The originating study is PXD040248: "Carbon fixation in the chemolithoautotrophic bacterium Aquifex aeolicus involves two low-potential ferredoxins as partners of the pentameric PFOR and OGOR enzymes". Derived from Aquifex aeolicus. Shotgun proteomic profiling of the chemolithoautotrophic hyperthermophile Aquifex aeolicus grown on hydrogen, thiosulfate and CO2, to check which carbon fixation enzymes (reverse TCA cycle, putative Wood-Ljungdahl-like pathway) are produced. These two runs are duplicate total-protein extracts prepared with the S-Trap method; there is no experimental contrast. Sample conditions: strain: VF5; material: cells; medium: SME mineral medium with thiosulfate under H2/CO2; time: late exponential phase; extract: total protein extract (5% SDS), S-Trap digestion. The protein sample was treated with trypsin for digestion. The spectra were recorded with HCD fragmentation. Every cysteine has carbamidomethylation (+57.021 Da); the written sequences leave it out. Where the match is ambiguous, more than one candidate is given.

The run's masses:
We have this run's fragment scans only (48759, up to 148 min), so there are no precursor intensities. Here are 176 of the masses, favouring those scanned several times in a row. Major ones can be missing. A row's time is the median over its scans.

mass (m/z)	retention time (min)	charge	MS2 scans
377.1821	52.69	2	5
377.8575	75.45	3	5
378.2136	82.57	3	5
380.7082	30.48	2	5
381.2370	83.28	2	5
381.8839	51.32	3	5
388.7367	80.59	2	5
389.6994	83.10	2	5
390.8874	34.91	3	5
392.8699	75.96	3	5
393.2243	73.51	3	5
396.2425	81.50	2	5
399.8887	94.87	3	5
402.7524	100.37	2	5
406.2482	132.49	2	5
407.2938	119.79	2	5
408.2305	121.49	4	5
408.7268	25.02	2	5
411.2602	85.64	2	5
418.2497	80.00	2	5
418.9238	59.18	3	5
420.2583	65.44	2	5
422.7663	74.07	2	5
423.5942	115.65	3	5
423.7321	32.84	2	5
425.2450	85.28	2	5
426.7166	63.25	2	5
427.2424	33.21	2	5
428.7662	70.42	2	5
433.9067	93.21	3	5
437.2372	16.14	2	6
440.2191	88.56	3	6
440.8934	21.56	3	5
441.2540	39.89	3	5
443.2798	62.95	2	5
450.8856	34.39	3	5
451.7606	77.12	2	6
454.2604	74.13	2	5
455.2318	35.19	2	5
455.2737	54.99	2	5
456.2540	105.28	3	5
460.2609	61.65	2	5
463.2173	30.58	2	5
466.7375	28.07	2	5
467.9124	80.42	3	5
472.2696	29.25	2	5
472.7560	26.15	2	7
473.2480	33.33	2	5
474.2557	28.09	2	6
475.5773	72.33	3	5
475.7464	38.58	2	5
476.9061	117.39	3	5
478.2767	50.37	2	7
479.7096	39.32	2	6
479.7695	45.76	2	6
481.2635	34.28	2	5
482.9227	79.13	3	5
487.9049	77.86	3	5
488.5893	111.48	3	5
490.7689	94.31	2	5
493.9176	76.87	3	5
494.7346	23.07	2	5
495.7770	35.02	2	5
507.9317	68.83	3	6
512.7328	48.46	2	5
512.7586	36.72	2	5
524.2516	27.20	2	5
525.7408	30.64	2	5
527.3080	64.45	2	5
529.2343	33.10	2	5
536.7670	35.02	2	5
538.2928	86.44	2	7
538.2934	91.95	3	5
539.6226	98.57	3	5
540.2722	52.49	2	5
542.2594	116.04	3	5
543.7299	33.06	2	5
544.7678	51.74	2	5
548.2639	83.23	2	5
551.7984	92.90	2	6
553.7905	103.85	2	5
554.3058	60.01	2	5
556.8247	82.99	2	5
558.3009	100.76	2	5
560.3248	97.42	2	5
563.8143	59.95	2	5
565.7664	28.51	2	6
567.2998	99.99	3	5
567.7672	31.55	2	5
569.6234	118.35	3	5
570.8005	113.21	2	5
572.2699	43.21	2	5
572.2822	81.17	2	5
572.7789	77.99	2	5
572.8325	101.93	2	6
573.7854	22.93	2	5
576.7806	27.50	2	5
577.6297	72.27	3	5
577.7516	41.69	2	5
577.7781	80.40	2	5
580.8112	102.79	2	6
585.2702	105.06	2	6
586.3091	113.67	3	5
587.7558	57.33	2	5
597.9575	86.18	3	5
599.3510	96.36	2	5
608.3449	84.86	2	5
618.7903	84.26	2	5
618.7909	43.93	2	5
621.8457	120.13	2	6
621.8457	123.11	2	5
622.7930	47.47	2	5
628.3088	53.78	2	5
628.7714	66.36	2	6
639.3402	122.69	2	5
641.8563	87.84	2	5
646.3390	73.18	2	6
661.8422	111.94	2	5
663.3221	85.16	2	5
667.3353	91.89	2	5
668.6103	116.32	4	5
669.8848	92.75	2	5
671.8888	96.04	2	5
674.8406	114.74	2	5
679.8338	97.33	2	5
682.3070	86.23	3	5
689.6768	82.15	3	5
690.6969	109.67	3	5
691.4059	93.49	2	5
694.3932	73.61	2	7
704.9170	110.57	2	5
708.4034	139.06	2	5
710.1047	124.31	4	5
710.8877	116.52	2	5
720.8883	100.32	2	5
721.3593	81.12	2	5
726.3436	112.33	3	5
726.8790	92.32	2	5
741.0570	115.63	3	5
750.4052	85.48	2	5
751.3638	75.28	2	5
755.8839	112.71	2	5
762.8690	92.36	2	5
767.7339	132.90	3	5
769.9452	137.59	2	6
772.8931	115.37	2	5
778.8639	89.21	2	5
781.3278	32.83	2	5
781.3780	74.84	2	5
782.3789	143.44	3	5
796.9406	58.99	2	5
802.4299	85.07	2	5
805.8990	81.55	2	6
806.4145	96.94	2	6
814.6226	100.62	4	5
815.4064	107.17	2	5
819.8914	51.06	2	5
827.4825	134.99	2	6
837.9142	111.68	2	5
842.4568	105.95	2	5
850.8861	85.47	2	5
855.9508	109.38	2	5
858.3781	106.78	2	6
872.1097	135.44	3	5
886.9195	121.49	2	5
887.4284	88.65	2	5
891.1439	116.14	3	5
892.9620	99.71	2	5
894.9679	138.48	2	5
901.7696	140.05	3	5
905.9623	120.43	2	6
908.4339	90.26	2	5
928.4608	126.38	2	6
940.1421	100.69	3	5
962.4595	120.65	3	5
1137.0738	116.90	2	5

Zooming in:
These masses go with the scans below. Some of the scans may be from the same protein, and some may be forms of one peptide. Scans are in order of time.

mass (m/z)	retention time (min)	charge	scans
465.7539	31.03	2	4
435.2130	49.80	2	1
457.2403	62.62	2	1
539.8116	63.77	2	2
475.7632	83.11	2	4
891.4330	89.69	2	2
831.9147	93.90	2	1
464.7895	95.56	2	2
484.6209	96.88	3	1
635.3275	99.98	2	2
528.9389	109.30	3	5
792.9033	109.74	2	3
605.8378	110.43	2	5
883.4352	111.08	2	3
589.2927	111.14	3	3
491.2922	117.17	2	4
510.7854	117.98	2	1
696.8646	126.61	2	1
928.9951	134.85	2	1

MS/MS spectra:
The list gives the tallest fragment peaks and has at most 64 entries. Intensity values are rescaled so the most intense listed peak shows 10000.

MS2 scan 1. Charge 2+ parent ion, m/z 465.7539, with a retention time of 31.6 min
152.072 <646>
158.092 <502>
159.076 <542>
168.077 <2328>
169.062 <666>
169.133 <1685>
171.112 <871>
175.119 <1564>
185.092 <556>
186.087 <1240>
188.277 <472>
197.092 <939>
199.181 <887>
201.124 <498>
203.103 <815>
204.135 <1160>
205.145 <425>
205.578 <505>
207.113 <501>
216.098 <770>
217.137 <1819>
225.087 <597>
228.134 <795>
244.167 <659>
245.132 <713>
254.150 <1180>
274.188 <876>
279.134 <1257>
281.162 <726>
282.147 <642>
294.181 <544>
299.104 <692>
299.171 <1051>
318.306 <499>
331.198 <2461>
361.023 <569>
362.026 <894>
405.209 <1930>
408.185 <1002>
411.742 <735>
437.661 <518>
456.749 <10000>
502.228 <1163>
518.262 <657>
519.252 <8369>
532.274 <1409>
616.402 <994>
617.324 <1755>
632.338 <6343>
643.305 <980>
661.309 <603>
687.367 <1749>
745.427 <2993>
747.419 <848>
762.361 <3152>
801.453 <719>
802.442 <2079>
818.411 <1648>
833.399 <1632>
Peaks accounted for: [(175.119, "y1"), (405.209, "y3"), (519.252, "y4"), (632.338, "y5"), (745.427, "y6"), (802.442, "y7"), (186.087, "b2"), (299.171, "b3"), (502.228, "y4-NH3"), (168.077, "b2-H2O"), (169.062, "b2-NH3"), (281.162, "b3-H2O"), (282.147, "b3-NH3"), (158.092, "a2"), (456.749, "precursor-H2O^2+"), (171.112, "internal GI"), (216.098, "internal NT"), (228.134, "internal IN")]
Best candidate: QGIINTER (confidence 99%)

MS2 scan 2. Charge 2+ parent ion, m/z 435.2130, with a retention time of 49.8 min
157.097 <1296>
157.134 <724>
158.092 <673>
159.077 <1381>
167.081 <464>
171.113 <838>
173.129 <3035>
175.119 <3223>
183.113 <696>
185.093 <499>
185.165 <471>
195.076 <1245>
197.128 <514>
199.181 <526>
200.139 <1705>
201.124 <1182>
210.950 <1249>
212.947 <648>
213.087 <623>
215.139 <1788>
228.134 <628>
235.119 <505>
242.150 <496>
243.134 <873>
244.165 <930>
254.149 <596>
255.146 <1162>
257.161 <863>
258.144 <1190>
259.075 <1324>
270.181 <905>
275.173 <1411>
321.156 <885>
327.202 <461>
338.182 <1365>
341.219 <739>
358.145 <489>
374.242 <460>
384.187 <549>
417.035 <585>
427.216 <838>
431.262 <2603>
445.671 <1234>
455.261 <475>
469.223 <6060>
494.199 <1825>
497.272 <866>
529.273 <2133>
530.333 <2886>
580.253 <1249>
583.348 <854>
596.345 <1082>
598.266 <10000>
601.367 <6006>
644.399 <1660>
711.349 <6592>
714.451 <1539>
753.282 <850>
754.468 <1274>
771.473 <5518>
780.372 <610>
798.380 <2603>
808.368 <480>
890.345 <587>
Peaks accounted for: [(175.119, "y1"), (338.182, "y2"), (469.223, "y3"), (598.266, "y4"), (711.349, "y5"), (798.380, "y6"), (159.077, "b2"), (158.092, "y1-NH3"), (321.156, "y2-NH3"), (580.253, "y4-H2O"), (780.372, "y6-H2O"), (254.149, "b3-H2O"), (244.165, "a3")]
Best candidate: ASLEMYR (confidence 99%)

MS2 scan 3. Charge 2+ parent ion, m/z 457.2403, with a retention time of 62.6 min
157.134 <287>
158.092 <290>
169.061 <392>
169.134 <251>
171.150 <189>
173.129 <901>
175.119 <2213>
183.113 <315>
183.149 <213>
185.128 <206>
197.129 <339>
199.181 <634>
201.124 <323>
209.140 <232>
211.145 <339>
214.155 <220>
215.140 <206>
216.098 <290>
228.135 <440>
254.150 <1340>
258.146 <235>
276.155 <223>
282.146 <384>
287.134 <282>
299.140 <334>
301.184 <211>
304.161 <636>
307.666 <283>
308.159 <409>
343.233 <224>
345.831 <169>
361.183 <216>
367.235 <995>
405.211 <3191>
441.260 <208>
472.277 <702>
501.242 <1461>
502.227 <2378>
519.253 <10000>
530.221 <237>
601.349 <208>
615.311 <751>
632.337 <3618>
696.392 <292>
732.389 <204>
Compared with scan 1, this peptide measures about 17.03 Da lighter. The peaks in common include scan 1's y1, y3, y4 and y5. Moved by the same mass: scan 1's b2 to 169.061, b3 to 282.146.
Peaks accounted for: [(175.119, "y1"), (304.161, "y2"), (405.211, "y3"), (519.253, "y4"), (632.337, "y5"), (169.061, "b2"), (282.146, "b3"), (158.092, "y1-NH3"), (287.134, "y2-NH3"), (501.242, "y4-H2O"), (502.227, "y4-NH3"), (615.311, "y5-NH3"), (307.666, "y5-H2O^2+"), (308.159, "y5-NH3^2+"), (254.150, "a3"), (216.098, "internal NT"), (228.135, "internal IN")]
Best candidate: [Gln->pyro-Glu]-QGIINTER (confidence 99%)

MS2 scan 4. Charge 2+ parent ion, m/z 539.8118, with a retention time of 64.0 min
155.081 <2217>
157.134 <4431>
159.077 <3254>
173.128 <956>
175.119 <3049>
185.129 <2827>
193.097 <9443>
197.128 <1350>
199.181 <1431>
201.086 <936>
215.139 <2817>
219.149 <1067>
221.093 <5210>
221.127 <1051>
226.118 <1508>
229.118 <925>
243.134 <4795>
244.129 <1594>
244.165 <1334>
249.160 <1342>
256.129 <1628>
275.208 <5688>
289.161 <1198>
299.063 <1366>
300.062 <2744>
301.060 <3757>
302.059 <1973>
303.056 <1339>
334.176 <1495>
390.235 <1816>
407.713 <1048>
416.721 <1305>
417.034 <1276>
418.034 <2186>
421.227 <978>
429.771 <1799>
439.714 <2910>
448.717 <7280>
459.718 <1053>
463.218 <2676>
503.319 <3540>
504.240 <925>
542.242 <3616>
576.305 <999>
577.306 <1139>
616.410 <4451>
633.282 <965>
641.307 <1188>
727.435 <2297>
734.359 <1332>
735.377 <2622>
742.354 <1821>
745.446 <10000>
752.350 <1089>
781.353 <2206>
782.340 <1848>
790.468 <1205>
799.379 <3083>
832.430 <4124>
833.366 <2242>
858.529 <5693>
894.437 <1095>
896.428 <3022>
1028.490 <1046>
Peaks accounted for: [(275.208, "y2"), (390.235, "y3"), (503.319, "y4"), (616.410, "y5"), (745.446, "y6"), (858.529, "y7"), (429.771, "y7^2+"), (221.093, "b2"), (334.176, "b3"), (463.218, "b4"), (576.305, "b5"), (727.435, "y6-H2O"), (193.097, "a2")]
Best candidate: GYIEIIDKK (confidence 99%)

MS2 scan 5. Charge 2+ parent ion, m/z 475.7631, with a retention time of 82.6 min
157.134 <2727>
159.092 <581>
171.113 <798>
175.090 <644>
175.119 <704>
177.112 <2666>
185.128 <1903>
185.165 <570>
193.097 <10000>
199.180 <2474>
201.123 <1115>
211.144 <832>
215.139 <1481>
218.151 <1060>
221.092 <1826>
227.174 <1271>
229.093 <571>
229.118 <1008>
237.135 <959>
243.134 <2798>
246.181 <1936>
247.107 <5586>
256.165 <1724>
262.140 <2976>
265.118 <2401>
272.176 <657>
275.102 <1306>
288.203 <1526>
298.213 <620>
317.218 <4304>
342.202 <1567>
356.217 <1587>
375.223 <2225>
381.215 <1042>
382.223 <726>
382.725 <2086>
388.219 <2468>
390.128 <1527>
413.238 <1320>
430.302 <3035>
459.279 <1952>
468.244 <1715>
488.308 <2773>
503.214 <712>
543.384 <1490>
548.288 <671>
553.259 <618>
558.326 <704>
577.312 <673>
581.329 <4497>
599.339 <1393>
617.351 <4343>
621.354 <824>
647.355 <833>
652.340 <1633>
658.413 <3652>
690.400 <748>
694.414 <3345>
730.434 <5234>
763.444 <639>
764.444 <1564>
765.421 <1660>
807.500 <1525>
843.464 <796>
Compared with scan 4, the neutral mass is about 128.10 Da lighter. The peaks in common include that scan's b2. Moved by the same mass: scan 4's y3 to 262.140 (y2 here), y4 to 375.223 (y3 here), y5 to 488.308 (y4 here), y6 to 617.351 (y5 here), y7 to 730.434 (y6 here).
Peaks accounted for: [(262.140, "y2"), (375.223, "y3"), (488.308, "y4"), (617.351, "y5"), (730.434, "y6"), (221.092, "b2"), (599.339, "y5-H2O"), (193.097, "a2"), (342.202, "internal IID"), (356.217, "internal IEI")]
Best candidate: GYIEIIDK (confidence 95%)
Apparently also in the isolation window: AALILSYAK, 2+, precursor 475.29. Ions: y2 218.151, b3 256.165, y3 381.215, y4 468.244, y5 581.329, y6 694.414, y7 807.500

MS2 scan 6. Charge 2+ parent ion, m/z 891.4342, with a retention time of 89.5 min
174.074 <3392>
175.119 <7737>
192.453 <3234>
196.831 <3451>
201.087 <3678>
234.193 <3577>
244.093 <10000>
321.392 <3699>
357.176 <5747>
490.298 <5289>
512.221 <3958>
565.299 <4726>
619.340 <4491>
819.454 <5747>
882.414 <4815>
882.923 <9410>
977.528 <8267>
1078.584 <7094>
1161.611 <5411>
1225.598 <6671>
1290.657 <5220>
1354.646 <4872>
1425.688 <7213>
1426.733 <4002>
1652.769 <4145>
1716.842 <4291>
Peaks accounted for: [(175.119, "y1"), (490.298, "y4"), (619.340, "y5"), (819.454, "y7"), (977.528, "y9"), (1225.598, "y11"), (1354.646, "y12"), (1425.688, "y13"), (244.093, "b2"), (357.176, "b3"), (1161.611, "y11-CH4SO"), (1290.657, "y12-CH4SO"), (882.923, "precursor-NH3^2+"), (201.087, "internal AE")]
Best candidate: QDIAEM[Oxidation]TGTTVETTIR (confidence 99%)

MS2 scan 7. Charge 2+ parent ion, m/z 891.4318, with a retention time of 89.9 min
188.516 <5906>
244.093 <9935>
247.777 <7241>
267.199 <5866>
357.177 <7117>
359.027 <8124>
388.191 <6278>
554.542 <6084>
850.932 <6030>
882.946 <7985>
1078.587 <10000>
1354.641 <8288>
The same precursor as scan 6 and at about the same time. Shared peaks include that scan's b2, b3 and y12.
Peaks accounted for: [(1078.587, "y10"), (1354.641, "y12"), (244.093, "b2"), (357.177, "b3")]
Best candidate: QDIAEM[Oxidation]TGTTVETTIR (confidence 90%)

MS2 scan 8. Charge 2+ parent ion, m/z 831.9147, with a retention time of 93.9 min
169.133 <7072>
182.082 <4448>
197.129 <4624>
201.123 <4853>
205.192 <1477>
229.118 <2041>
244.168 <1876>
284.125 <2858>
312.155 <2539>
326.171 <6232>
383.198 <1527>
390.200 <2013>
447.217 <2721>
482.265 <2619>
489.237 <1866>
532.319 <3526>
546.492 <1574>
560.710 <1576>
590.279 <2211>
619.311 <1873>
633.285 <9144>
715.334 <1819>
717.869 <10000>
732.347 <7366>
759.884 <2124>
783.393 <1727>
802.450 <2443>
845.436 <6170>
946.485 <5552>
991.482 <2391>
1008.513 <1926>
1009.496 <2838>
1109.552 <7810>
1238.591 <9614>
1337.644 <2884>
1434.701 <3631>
Peaks accounted for: [(390.200, "y3"), (447.217, "y4"), (633.285, "y6"), (732.347, "y7"), (845.436, "y8"), (946.485, "y9"), (1109.552, "y10"), (1238.591, "y11"), (1337.644, "y12"), (1434.701, "y13"), (717.869, "y13^2+"), (229.118, "b2"), (326.171, "b3"), (715.334, "y7-NH3"), (201.123, "a2"), (169.133, "internal VP-CO"), (197.129, "internal VP"), (489.237, "internal PVEY"), (590.279, "internal PVEYT")]
Best candidate: EVPVEYTIVGEGNEK (confidence 99%)

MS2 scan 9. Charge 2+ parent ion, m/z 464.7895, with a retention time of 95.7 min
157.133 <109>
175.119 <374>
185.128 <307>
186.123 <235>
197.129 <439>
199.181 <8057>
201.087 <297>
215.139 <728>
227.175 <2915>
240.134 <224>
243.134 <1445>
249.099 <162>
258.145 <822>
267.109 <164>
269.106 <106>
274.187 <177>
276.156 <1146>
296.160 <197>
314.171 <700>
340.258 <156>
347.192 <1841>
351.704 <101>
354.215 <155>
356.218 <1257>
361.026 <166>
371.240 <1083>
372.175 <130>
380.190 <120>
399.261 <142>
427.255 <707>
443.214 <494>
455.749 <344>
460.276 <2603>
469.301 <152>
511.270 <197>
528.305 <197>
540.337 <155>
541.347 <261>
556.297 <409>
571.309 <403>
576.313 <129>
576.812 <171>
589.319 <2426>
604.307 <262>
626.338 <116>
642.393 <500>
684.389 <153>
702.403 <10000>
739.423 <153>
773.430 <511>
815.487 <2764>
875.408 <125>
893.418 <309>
Peaks accounted for: [(276.156, "y2"), (347.192, "y3"), (460.276, "y4"), (589.319, "y5"), (702.403, "y6"), (351.704, "y6^2+"), (815.487, "y7"), (227.175, "b2"), (340.258, "b3"), (469.301, "b4"), (258.145, "y2-H2O"), (571.309, "y5-H2O"), (684.389, "y6-H2O"), (199.181, "a2"), (157.133, "internal LA-CO"), (185.128, "internal LA"), (201.087, "internal AE"), (215.139, "internal LE-CO"), (243.134, "internal LE"), (296.160, "internal ELA-H2O"), (314.171, "internal ELA"), (356.218, "internal LLE"), (427.255, "internal LELA"), (443.214, "internal ELAE")]
Best candidate: LLLELAEK (confidence 99%)

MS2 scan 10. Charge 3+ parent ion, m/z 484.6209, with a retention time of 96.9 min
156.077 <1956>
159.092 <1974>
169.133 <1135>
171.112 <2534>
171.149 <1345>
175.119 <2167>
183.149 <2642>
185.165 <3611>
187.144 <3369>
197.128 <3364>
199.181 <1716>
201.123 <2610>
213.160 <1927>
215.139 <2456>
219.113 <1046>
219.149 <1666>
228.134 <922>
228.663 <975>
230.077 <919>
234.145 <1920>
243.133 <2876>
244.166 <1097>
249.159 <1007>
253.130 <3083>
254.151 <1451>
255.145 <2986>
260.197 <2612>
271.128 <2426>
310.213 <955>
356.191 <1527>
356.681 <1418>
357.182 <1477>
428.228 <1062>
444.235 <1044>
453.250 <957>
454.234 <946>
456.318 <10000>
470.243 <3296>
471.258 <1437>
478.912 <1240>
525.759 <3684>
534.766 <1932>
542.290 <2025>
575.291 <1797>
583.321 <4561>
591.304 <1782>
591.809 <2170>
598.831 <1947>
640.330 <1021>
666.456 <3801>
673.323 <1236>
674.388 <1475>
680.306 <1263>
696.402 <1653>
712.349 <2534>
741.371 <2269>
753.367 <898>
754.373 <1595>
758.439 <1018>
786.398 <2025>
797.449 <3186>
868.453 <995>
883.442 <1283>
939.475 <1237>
Peaks accounted for: [(260.197, "y2"), (456.318, "y4"), (228.663, "y4^2+"), (666.456, "y6"), (471.258, "b4"), (786.398, "b7"), (453.250, "b4-H2O"), (454.234, "b4-NH3")]
Best candidate: LKDNLSDPIPVLK (confidence 90%)

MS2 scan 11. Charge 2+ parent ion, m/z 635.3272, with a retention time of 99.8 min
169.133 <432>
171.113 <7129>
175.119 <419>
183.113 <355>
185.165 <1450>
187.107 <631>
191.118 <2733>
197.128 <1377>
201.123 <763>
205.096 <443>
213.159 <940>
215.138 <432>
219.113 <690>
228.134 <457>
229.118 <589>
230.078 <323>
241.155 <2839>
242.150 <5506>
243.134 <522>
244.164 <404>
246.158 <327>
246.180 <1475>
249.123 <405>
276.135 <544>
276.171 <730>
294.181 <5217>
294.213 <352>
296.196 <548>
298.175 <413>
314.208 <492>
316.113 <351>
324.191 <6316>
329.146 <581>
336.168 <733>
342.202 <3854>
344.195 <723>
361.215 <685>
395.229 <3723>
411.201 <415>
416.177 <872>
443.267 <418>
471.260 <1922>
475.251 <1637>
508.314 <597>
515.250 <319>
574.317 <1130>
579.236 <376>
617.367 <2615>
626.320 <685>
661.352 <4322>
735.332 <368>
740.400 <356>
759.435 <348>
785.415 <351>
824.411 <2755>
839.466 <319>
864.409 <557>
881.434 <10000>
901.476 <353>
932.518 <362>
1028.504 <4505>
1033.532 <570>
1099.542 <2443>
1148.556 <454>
Peaks accounted for: [(246.180, "y2"), (475.251, "y4"), (574.317, "y5"), (661.352, "y6"), (824.411, "y7"), (881.434, "y8"), (1028.504, "y9"), (1099.542, "y10"), (171.113, "b2"), (242.150, "b3"), (864.409, "y8-NH3"), (626.320, "precursor-H2O^2+"), (187.107, "internal SV"), (191.118, "internal AF-CO"), (205.096, "internal FG"), (219.113, "internal AF"), (230.078, "internal ND"), (276.135, "internal AFG"), (329.146, "internal VND"), (416.177, "internal SVND")]
Best candidate: GLAFGYSVNDVK (confidence 99%)

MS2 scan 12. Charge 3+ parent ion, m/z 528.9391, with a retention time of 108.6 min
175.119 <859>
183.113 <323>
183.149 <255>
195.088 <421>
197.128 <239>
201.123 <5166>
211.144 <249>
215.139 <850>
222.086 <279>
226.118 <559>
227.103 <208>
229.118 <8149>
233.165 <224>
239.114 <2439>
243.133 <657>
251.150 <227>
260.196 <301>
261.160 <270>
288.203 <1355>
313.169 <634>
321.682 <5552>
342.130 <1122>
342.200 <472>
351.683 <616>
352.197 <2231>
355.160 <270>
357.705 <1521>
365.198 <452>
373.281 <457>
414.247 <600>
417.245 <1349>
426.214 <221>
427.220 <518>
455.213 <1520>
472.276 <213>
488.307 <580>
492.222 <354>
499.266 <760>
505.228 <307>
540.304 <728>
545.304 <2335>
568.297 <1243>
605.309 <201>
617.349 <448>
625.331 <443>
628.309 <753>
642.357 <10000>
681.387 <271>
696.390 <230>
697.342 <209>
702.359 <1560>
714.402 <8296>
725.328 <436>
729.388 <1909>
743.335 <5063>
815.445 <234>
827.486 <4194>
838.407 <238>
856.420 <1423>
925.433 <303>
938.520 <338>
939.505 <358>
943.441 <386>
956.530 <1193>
Peaks accounted for: [(175.119, "y1"), (288.203, "y2"), (417.245, "y3"), (545.304, "y4"), (642.357, "y5"), (321.682, "y5^2+"), (729.388, "y6"), (365.198, "y6^2+"), (239.114, "b2"), (352.197, "b3"), (499.266, "b4"), (628.309, "b5"), (743.335, "b6"), (856.420, "b7"), (625.331, "y5-NH3"), (313.169, "y5-NH3^2+"), (725.328, "b6-H2O"), (838.407, "b7-H2O"), (925.433, "b8-H2O"), (183.113, "internal LS-H2O"), (201.123, "internal LS"), (215.139, "internal EL-CO"), (226.118, "internal PQ"), (233.165, "internal LF-CO"), (243.133, "internal EL"), (251.150, "internal HL"), (261.160, "internal LF"), (355.160, "internal PQE"), (505.228, "internal LFED")]
Best candidate: THLFEDLSPQELR (confidence 99%)
Apparently also in the isolation window: VELPEDILK, 2+, precursor 528.30. Ions: b2 229.118, y2 260.196, b3 342.200, y3 373.281, y4 488.307, b5 568.297, y5 617.349, y6 714.402, y7 827.486, y8 956.530

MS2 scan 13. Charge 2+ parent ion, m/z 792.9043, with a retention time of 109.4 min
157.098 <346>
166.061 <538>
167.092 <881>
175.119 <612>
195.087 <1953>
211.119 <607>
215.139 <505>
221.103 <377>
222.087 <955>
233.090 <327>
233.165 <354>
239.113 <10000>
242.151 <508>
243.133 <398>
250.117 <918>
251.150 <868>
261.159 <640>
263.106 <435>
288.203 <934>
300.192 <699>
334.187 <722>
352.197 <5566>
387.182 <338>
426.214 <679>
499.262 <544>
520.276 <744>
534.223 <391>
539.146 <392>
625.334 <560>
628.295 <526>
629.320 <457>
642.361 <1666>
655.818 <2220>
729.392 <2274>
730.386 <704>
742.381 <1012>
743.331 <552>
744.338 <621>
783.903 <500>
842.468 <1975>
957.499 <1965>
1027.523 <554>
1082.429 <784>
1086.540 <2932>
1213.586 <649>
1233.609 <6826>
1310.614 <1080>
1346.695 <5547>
Same neutral mass as scan 12, in a different charge state. The peaks in common include that scan's b2, b3, b4, b6, y1, y2, y5 and y6.
Peaks accounted for: [(175.119, "y1"), (288.203, "y2"), (642.361, "y5"), (729.392, "y6"), (842.468, "y7"), (957.499, "y8"), (1086.540, "y9"), (1233.609, "y10"), (1346.695, "y11"), (742.381, "y12^2+"), (239.113, "b2"), (352.197, "b3"), (499.262, "b4"), (743.331, "b6"), (625.334, "y5-NH3"), (221.103, "b2-H2O"), (334.187, "b3-H2O"), (211.119, "a2"), (783.903, "precursor-H2O^2+"), (215.139, "internal EL-CO"), (233.165, "internal LF-CO"), (243.133, "internal EL"), (251.150, "internal HL"), (261.159, "internal LF")]
Best candidate: THLFEDLSPQELR (confidence 99%)

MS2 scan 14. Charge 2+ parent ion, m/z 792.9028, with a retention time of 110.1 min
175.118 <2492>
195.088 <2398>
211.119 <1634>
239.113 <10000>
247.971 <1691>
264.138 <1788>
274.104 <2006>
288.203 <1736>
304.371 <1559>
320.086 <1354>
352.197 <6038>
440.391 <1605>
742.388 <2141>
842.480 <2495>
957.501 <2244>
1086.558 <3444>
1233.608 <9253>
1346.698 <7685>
Same precursor as scan 13. Recurring here: that scan's y1, y2, y7, y8, y9, y10, y11 and y12^2+.
Peaks accounted for: [(175.118, "y1"), (288.203, "y2"), (842.480, "y7"), (957.501, "y8"), (1086.558, "y9"), (1233.608, "y10"), (1346.698, "y11"), (742.388, "y12^2+"), (239.113, "b2"), (352.197, "b3"), (211.119, "a2")]
Best candidate: THLFEDLSPQELR (confidence 99%)

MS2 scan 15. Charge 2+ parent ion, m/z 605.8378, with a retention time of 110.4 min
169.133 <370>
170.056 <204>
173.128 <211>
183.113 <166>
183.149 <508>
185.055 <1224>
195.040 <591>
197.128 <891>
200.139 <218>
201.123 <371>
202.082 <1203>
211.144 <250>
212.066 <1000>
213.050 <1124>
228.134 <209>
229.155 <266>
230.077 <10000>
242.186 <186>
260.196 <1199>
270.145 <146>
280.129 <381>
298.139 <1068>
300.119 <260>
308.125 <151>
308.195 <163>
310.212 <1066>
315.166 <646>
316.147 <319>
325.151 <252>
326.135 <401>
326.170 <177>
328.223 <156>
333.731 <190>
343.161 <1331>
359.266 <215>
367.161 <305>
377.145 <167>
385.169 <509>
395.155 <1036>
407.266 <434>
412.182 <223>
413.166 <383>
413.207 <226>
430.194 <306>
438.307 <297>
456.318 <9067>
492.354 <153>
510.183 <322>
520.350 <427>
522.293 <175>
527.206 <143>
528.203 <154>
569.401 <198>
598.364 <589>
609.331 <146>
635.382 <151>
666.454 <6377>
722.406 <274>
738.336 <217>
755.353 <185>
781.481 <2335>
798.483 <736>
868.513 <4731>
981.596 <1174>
Compared with scan 10, the neutral mass is about 241.18 Da lighter. Recurring here: scan 10's y2, y4 and y6. Shifted by that mass: that scan's b4 to 230.077 (b2 here).
Peaks accounted for: [(260.196, "y2"), (359.266, "y3"), (456.318, "y4"), (569.401, "y5"), (666.454, "y6"), (333.731, "y6^2+"), (781.481, "y7"), (868.513, "y8"), (981.596, "y9"), (230.077, "b2"), (343.161, "b3"), (430.194, "b4"), (755.353, "b7"), (242.186, "y2-H2O"), (438.307, "y4-H2O"), (212.066, "b2-H2O"), (213.050, "b2-NH3"), (325.151, "b3-H2O"), (326.135, "b3-NH3"), (412.182, "b4-H2O"), (413.166, "b4-NH3"), (527.206, "b5-H2O"), (738.336, "b7-NH3"), (202.082, "a2"), (315.166, "a3"), (169.133, "internal PV-CO"), (173.128, "internal LS-CO"), (183.113, "internal LS-H2O"), (183.149, "internal PI-CO"), (197.128, "internal PV"), (200.139, "internal NL-CO"), (201.123, "internal LS"), (211.144, "internal PI"), (228.134, "internal NL"), (298.139, "internal LSD-H2O"), (300.119, "internal SDP"), (308.195, "internal PIP"), (310.212, "internal IPV"), (316.147, "internal LSD"), (326.170, "internal DPI"), (407.266, "internal PIPV"), (520.350, "internal PIPVL")]
Best candidate: DNLSDPIPVLK (confidence 99%)

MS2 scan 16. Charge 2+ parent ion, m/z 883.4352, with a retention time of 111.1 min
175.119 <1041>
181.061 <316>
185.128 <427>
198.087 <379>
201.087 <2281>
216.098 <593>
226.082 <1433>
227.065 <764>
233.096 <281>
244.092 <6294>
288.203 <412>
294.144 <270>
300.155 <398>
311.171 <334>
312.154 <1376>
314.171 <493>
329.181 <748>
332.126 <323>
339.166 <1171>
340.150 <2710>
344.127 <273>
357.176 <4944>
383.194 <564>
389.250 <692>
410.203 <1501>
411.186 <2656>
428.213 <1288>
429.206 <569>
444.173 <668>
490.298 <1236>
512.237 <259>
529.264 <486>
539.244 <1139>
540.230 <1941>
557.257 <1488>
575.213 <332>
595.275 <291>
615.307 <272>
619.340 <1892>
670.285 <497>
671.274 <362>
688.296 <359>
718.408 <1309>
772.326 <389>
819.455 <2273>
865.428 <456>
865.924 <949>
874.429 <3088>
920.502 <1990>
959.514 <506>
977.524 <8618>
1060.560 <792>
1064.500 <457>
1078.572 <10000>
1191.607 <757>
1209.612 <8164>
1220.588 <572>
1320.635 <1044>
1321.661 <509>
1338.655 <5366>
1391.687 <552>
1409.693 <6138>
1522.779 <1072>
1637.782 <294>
Relative to scan 7, this peptide measures about 15.99 Da lighter. Shared peaks include that scan's b2, b3 and y10. Moved by the same mass: that scan's y12 to 1338.655.
Peaks accounted for: [(175.119, "y1"), (288.203, "y2"), (389.250, "y3"), (490.298, "y4"), (619.340, "y5"), (718.408, "y6"), (819.455, "y7"), (920.502, "y8"), (977.524, "y9"), (1078.572, "y10"), (1209.612, "y11"), (1338.655, "y12"), (1409.693, "y13"), (1522.779, "y14"), (244.092, "b2"), (357.176, "b3"), (428.213, "b4"), (557.257, "b5"), (688.296, "b6"), (959.514, "y9-H2O"), (1060.560, "y10-H2O"), (1191.607, "y11-H2O"), (1320.635, "y12-H2O"), (1391.687, "y13-H2O"), (226.082, "b2-H2O"), (227.065, "b2-NH3"), (339.166, "b3-H2O"), (340.150, "b3-NH3"), (410.203, "b4-H2O"), (411.186, "b4-NH3"), (539.244, "b5-H2O"), (540.230, "b5-NH3"), (670.285, "b6-H2O"), (671.274, "b6-NH3"), (216.098, "a2"), (329.181, "a3"), (529.264, "a5"), (874.429, "precursor-H2O^2+"), (185.128, "internal IA"), (201.087, "internal AE"), (233.096, "internal MT"), (300.155, "internal DIA"), (314.171, "internal IAE"), (332.126, "internal AEM")]
Best candidate: QDIAEMTGTTVETTIR (confidence 99%)

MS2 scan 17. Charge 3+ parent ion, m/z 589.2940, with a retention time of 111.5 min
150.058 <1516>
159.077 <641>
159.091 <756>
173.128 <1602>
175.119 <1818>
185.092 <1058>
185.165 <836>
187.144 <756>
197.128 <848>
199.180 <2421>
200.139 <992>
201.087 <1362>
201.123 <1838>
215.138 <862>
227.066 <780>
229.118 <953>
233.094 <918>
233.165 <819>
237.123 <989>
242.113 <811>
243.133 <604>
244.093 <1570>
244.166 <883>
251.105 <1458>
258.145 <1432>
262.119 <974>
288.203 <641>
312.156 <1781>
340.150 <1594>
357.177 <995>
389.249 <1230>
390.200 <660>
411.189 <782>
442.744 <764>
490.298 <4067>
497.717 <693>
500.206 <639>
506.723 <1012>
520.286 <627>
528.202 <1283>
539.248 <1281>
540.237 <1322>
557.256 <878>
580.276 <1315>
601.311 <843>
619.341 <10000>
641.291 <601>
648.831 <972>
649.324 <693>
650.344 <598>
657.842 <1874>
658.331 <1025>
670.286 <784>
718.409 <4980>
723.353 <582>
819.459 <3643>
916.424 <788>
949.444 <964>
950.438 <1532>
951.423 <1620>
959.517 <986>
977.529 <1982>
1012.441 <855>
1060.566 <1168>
The same neutral mass as scan 16, at another charge and at about the same time. The peaks in common include that scan's y1, y2, y3, y4, y5, y6, y7 and y9.
Peaks accounted for: [(175.119, "y1"), (288.203, "y2"), (389.249, "y3"), (490.298, "y4"), (619.341, "y5"), (718.409, "y6"), (819.459, "y7"), (977.529, "y9"), (244.093, "b2"), (357.177, "b3"), (557.256, "b5"), (959.517, "y9-H2O"), (1060.566, "y10-H2O"), (227.066, "b2-NH3"), (340.150, "b3-NH3"), (411.189, "b4-NH3"), (539.248, "b5-H2O"), (540.237, "b5-NH3"), (670.286, "b6-H2O"), (159.077, "internal TG"), (173.128, "internal TV-CO"), (187.144, "internal TI-CO"), (197.128, "internal TI-H2O"), (201.087, "internal AE"), (201.123, "internal TV"), (215.138, "internal TI"), (229.118, "internal DI"), (233.094, "internal MT")]
Best candidate: QDIAEMTGTTVETTIR (confidence 99%)

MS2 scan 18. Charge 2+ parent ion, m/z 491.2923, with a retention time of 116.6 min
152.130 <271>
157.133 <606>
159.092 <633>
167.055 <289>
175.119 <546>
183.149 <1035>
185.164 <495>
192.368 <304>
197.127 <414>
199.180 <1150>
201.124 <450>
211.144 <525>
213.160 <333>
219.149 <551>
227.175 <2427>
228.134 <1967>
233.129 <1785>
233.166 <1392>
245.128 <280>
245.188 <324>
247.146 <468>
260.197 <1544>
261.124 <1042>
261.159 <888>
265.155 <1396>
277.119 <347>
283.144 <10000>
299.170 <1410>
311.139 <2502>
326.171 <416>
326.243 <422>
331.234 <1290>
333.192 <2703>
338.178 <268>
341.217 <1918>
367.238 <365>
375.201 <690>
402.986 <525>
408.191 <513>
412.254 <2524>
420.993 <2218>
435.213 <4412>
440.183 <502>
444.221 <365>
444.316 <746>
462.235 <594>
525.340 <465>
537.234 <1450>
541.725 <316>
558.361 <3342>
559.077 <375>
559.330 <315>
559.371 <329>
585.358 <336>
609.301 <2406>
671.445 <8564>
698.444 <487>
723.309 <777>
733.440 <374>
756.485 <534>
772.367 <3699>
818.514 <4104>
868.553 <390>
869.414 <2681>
Peaks accounted for: [(260.197, "y2"), (331.234, "y3"), (444.316, "y4"), (558.361, "y5"), (671.445, "y6"), (818.514, "y7"), (311.139, "b2"), (283.144, "a2"), (299.170, "internal NLA"), (341.217, "internal INL"), (375.201, "internal FIN"), (412.254, "internal INLA")]
Best candidate: YFINLAIK (confidence 99%)
Apparently also in the isolation window: LPYFEWK, 2+, precursor 491.75. Ions: b2 211.144, y2 333.192, y3 462.235, y4 609.301, y5 772.367, y6 869.414

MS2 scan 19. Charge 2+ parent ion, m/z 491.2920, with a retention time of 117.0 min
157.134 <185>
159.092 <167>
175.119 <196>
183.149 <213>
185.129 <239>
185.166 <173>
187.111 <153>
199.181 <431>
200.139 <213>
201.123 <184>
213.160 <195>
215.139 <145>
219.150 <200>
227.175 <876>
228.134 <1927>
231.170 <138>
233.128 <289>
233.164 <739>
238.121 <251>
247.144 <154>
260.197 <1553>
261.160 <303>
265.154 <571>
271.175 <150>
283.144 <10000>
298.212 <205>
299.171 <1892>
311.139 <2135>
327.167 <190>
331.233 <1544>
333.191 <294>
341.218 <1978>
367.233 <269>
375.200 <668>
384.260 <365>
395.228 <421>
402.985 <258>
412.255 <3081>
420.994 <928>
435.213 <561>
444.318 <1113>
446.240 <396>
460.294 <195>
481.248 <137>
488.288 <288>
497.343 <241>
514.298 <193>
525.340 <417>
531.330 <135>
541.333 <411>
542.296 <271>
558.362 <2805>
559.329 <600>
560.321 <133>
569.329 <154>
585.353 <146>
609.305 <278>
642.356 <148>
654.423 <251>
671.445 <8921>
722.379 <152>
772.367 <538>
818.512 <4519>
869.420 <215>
Same precursor as scan 18 and at about the same time. Recurring here: scan 18's b2, y2, y3, y4, y5, y6 and y7.
Peaks accounted for: [(260.197, "y2"), (331.233, "y3"), (444.318, "y4"), (558.362, "y5"), (671.445, "y6"), (818.512, "y7"), (311.139, "b2"), (541.333, "y5-NH3"), (654.423, "y6-NH3"), (283.144, "a2"), (157.134, "internal LA-CO"), (185.129, "internal LA"), (200.139, "internal IN-CO"), (228.134, "internal IN"), (233.164, "internal FI-CO"), (261.160, "internal FI"), (298.212, "internal LAI"), (299.171, "internal NLA"), (341.218, "internal INL"), (375.200, "internal FIN"), (412.255, "internal INLA"), (488.288, "internal FINL")]
Best candidate: YFINLAIK (confidence 99%)

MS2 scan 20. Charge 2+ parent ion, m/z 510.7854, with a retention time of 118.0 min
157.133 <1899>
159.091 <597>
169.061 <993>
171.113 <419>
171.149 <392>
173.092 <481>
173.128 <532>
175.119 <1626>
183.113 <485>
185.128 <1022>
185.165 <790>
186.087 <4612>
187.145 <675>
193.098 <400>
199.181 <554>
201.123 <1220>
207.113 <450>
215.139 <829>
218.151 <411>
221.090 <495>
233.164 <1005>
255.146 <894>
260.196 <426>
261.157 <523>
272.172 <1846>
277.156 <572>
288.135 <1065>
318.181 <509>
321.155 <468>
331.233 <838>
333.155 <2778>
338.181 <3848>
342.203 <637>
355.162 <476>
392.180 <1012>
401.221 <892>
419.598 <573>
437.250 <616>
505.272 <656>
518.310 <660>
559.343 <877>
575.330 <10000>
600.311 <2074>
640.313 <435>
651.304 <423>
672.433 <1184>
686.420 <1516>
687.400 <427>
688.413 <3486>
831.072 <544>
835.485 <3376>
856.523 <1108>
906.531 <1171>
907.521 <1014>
Peaks accounted for: [(175.119, "y1"), (272.172, "y2"), (518.310, "y4"), (575.330, "y5"), (688.413, "y6"), (835.485, "y7"), (186.087, "b2"), (333.155, "b3"), (255.146, "y2-NH3"), (169.061, "b2-NH3"), (171.113, "internal LG"), (318.181, "internal FLG"), (401.221, "internal GFVP")]
Best candidate: ANFLGFVPR (confidence 99%)

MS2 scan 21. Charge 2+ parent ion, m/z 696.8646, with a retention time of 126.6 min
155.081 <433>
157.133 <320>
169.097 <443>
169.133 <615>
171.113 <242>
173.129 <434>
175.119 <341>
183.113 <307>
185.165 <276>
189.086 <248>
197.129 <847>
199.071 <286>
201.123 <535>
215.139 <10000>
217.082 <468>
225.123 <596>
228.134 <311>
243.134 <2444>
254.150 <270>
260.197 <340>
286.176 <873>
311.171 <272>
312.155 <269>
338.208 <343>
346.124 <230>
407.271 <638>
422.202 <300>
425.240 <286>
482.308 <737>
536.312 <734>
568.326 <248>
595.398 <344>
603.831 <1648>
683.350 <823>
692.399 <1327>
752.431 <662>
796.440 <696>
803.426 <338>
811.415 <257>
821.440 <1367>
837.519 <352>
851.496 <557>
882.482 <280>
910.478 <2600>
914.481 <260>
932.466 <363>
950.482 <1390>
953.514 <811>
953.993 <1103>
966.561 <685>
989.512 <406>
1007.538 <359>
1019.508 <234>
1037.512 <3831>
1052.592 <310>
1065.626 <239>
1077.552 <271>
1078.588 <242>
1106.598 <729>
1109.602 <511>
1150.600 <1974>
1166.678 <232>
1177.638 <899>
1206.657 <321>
Peaks accounted for: [(260.197, "y2"), (536.312, "y4"), (692.399, "y6"), (821.440, "y7"), (950.482, "y8"), (1037.512, "y9"), (1150.600, "y10"), (243.134, "b2"), (803.426, "y7-H2O"), (932.466, "y8-H2O"), (1019.508, "y9-H2O"), (225.123, "b2-H2O"), (338.208, "b3-H2O"), (425.240, "b4-H2O"), (215.139, "a2"), (173.129, "internal LS-CO"), (183.113, "internal LS-H2O"), (189.086, "internal SE-CO"), (199.071, "internal SE-H2O"), (201.123, "internal LS"), (217.082, "internal SE"), (346.124, "internal SEE")]
Best candidate: ELLSEEGVEFLK (confidence 99%)

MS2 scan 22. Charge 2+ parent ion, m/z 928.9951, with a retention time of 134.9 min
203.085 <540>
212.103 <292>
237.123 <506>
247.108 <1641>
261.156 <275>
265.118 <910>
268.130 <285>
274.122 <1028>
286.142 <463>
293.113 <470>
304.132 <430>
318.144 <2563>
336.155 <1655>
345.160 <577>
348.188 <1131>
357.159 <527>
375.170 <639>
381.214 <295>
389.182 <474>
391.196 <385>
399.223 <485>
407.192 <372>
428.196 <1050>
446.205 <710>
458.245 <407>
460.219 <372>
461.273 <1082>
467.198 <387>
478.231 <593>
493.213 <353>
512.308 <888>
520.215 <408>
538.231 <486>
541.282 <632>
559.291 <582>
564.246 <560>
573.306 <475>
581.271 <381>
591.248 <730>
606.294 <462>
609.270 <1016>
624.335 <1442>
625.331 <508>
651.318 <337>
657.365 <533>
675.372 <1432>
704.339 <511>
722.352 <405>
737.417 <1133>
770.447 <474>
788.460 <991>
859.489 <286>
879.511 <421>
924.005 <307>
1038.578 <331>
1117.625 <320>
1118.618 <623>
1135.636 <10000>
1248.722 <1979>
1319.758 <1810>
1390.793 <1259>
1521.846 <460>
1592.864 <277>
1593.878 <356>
Peaks accounted for: [(261.156, "y2"), (348.188, "y3"), (461.273, "y4"), (624.335, "y5"), (737.417, "y6"), (1038.578, "y9"), (1135.636, "y10"), (1248.722, "y11"), (1319.758, "y12"), (1390.793, "y13"), (1521.846, "y14"), (1592.864, "y15"), (265.118, "b2"), (336.155, "b3"), (467.198, "b4"), (538.231, "b5"), (609.270, "b6"), (722.352, "b7"), (1117.625, "y10-H2O"), (1118.618, "y10-NH3"), (247.108, "b2-H2O"), (318.144, "b3-H2O"), (704.339, "b7-H2O"), (237.123, "a2"), (581.271, "a6"), (203.085, "internal AM"), (268.130, "internal PST-H2O"), (274.122, "internal AMA"), (286.142, "internal PST"), (304.132, "internal TAM"), (345.160, "internal AMAA"), (375.170, "internal TAMA"), (399.223, "internal LPST"), (478.231, "internal YISN"), (512.308, "internal PSTIL"), (675.372, "internal PSTILY"), (1593.878, "y15 isotope")]
Best candidate: YTAMAALPSTILYISNK (confidence 99%)

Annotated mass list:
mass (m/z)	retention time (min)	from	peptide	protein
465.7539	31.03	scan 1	QGIINTER	fnr
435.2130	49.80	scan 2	ASLEMYR	hdrB
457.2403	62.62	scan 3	[Gln->pyro-Glu]-QGIINTER	fnr
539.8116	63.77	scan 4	GYIEIIDKK	fnr
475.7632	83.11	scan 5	GYIEIIDK	fnr
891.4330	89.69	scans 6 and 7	QDIAEM[Oxidation]TGTTVETTIR	fnr
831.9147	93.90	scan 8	EVPVEYTIVGEGNEK	Glycosyltransferase family 1 protein (O66840)
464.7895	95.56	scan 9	LLLELAEK	fnr
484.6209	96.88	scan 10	LKDNLSDPIPVLK	hdrB
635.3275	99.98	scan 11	GLAFGYSVNDVK	hdrB
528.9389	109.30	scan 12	THLFEDLSPQELR	fnr
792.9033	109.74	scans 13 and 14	THLFEDLSPQELR	fnr
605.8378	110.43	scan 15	DNLSDPIPVLK	hdrB
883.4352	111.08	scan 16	QDIAEMTGTTVETTIR	fnr
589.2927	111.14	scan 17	QDIAEMTGTTVETTIR	fnr
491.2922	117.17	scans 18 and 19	YFINLAIK	fnr
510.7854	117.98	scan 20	ANFLGFVPR	Glycosyltransferase family 1 protein (O66840)
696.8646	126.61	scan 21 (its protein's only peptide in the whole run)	ELLSEEGVEFLK	thiD (rests on one peptide)
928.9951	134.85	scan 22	YTAMAALPSTILYISNK	fnr

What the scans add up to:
- Scans 1, 3, 4, 5, 6, 7, 9, 12, 13, 14, 16, 17, 18, 19 and 22: 8 peptides of Transcriptional regulator (Crp/Fnr family) (fnr, O66781). These scans cover residues 23-35, 107-131, 169-176, 194-209 and 217-233 of its 240 residues.
- Scans 2, 10, 11 and 15: 4 peptides of Heterodisulfide reductase subunit B (hdrB, O66718). These scans cover residues 273-279 and 302-326 of its 331 residues.
- Scans 8 and 20: 2 peptides of Glycosyltransferase family 1 protein (aq_572, O66840). These scans cover residues 217-231 and 245-253 of its 366 residues.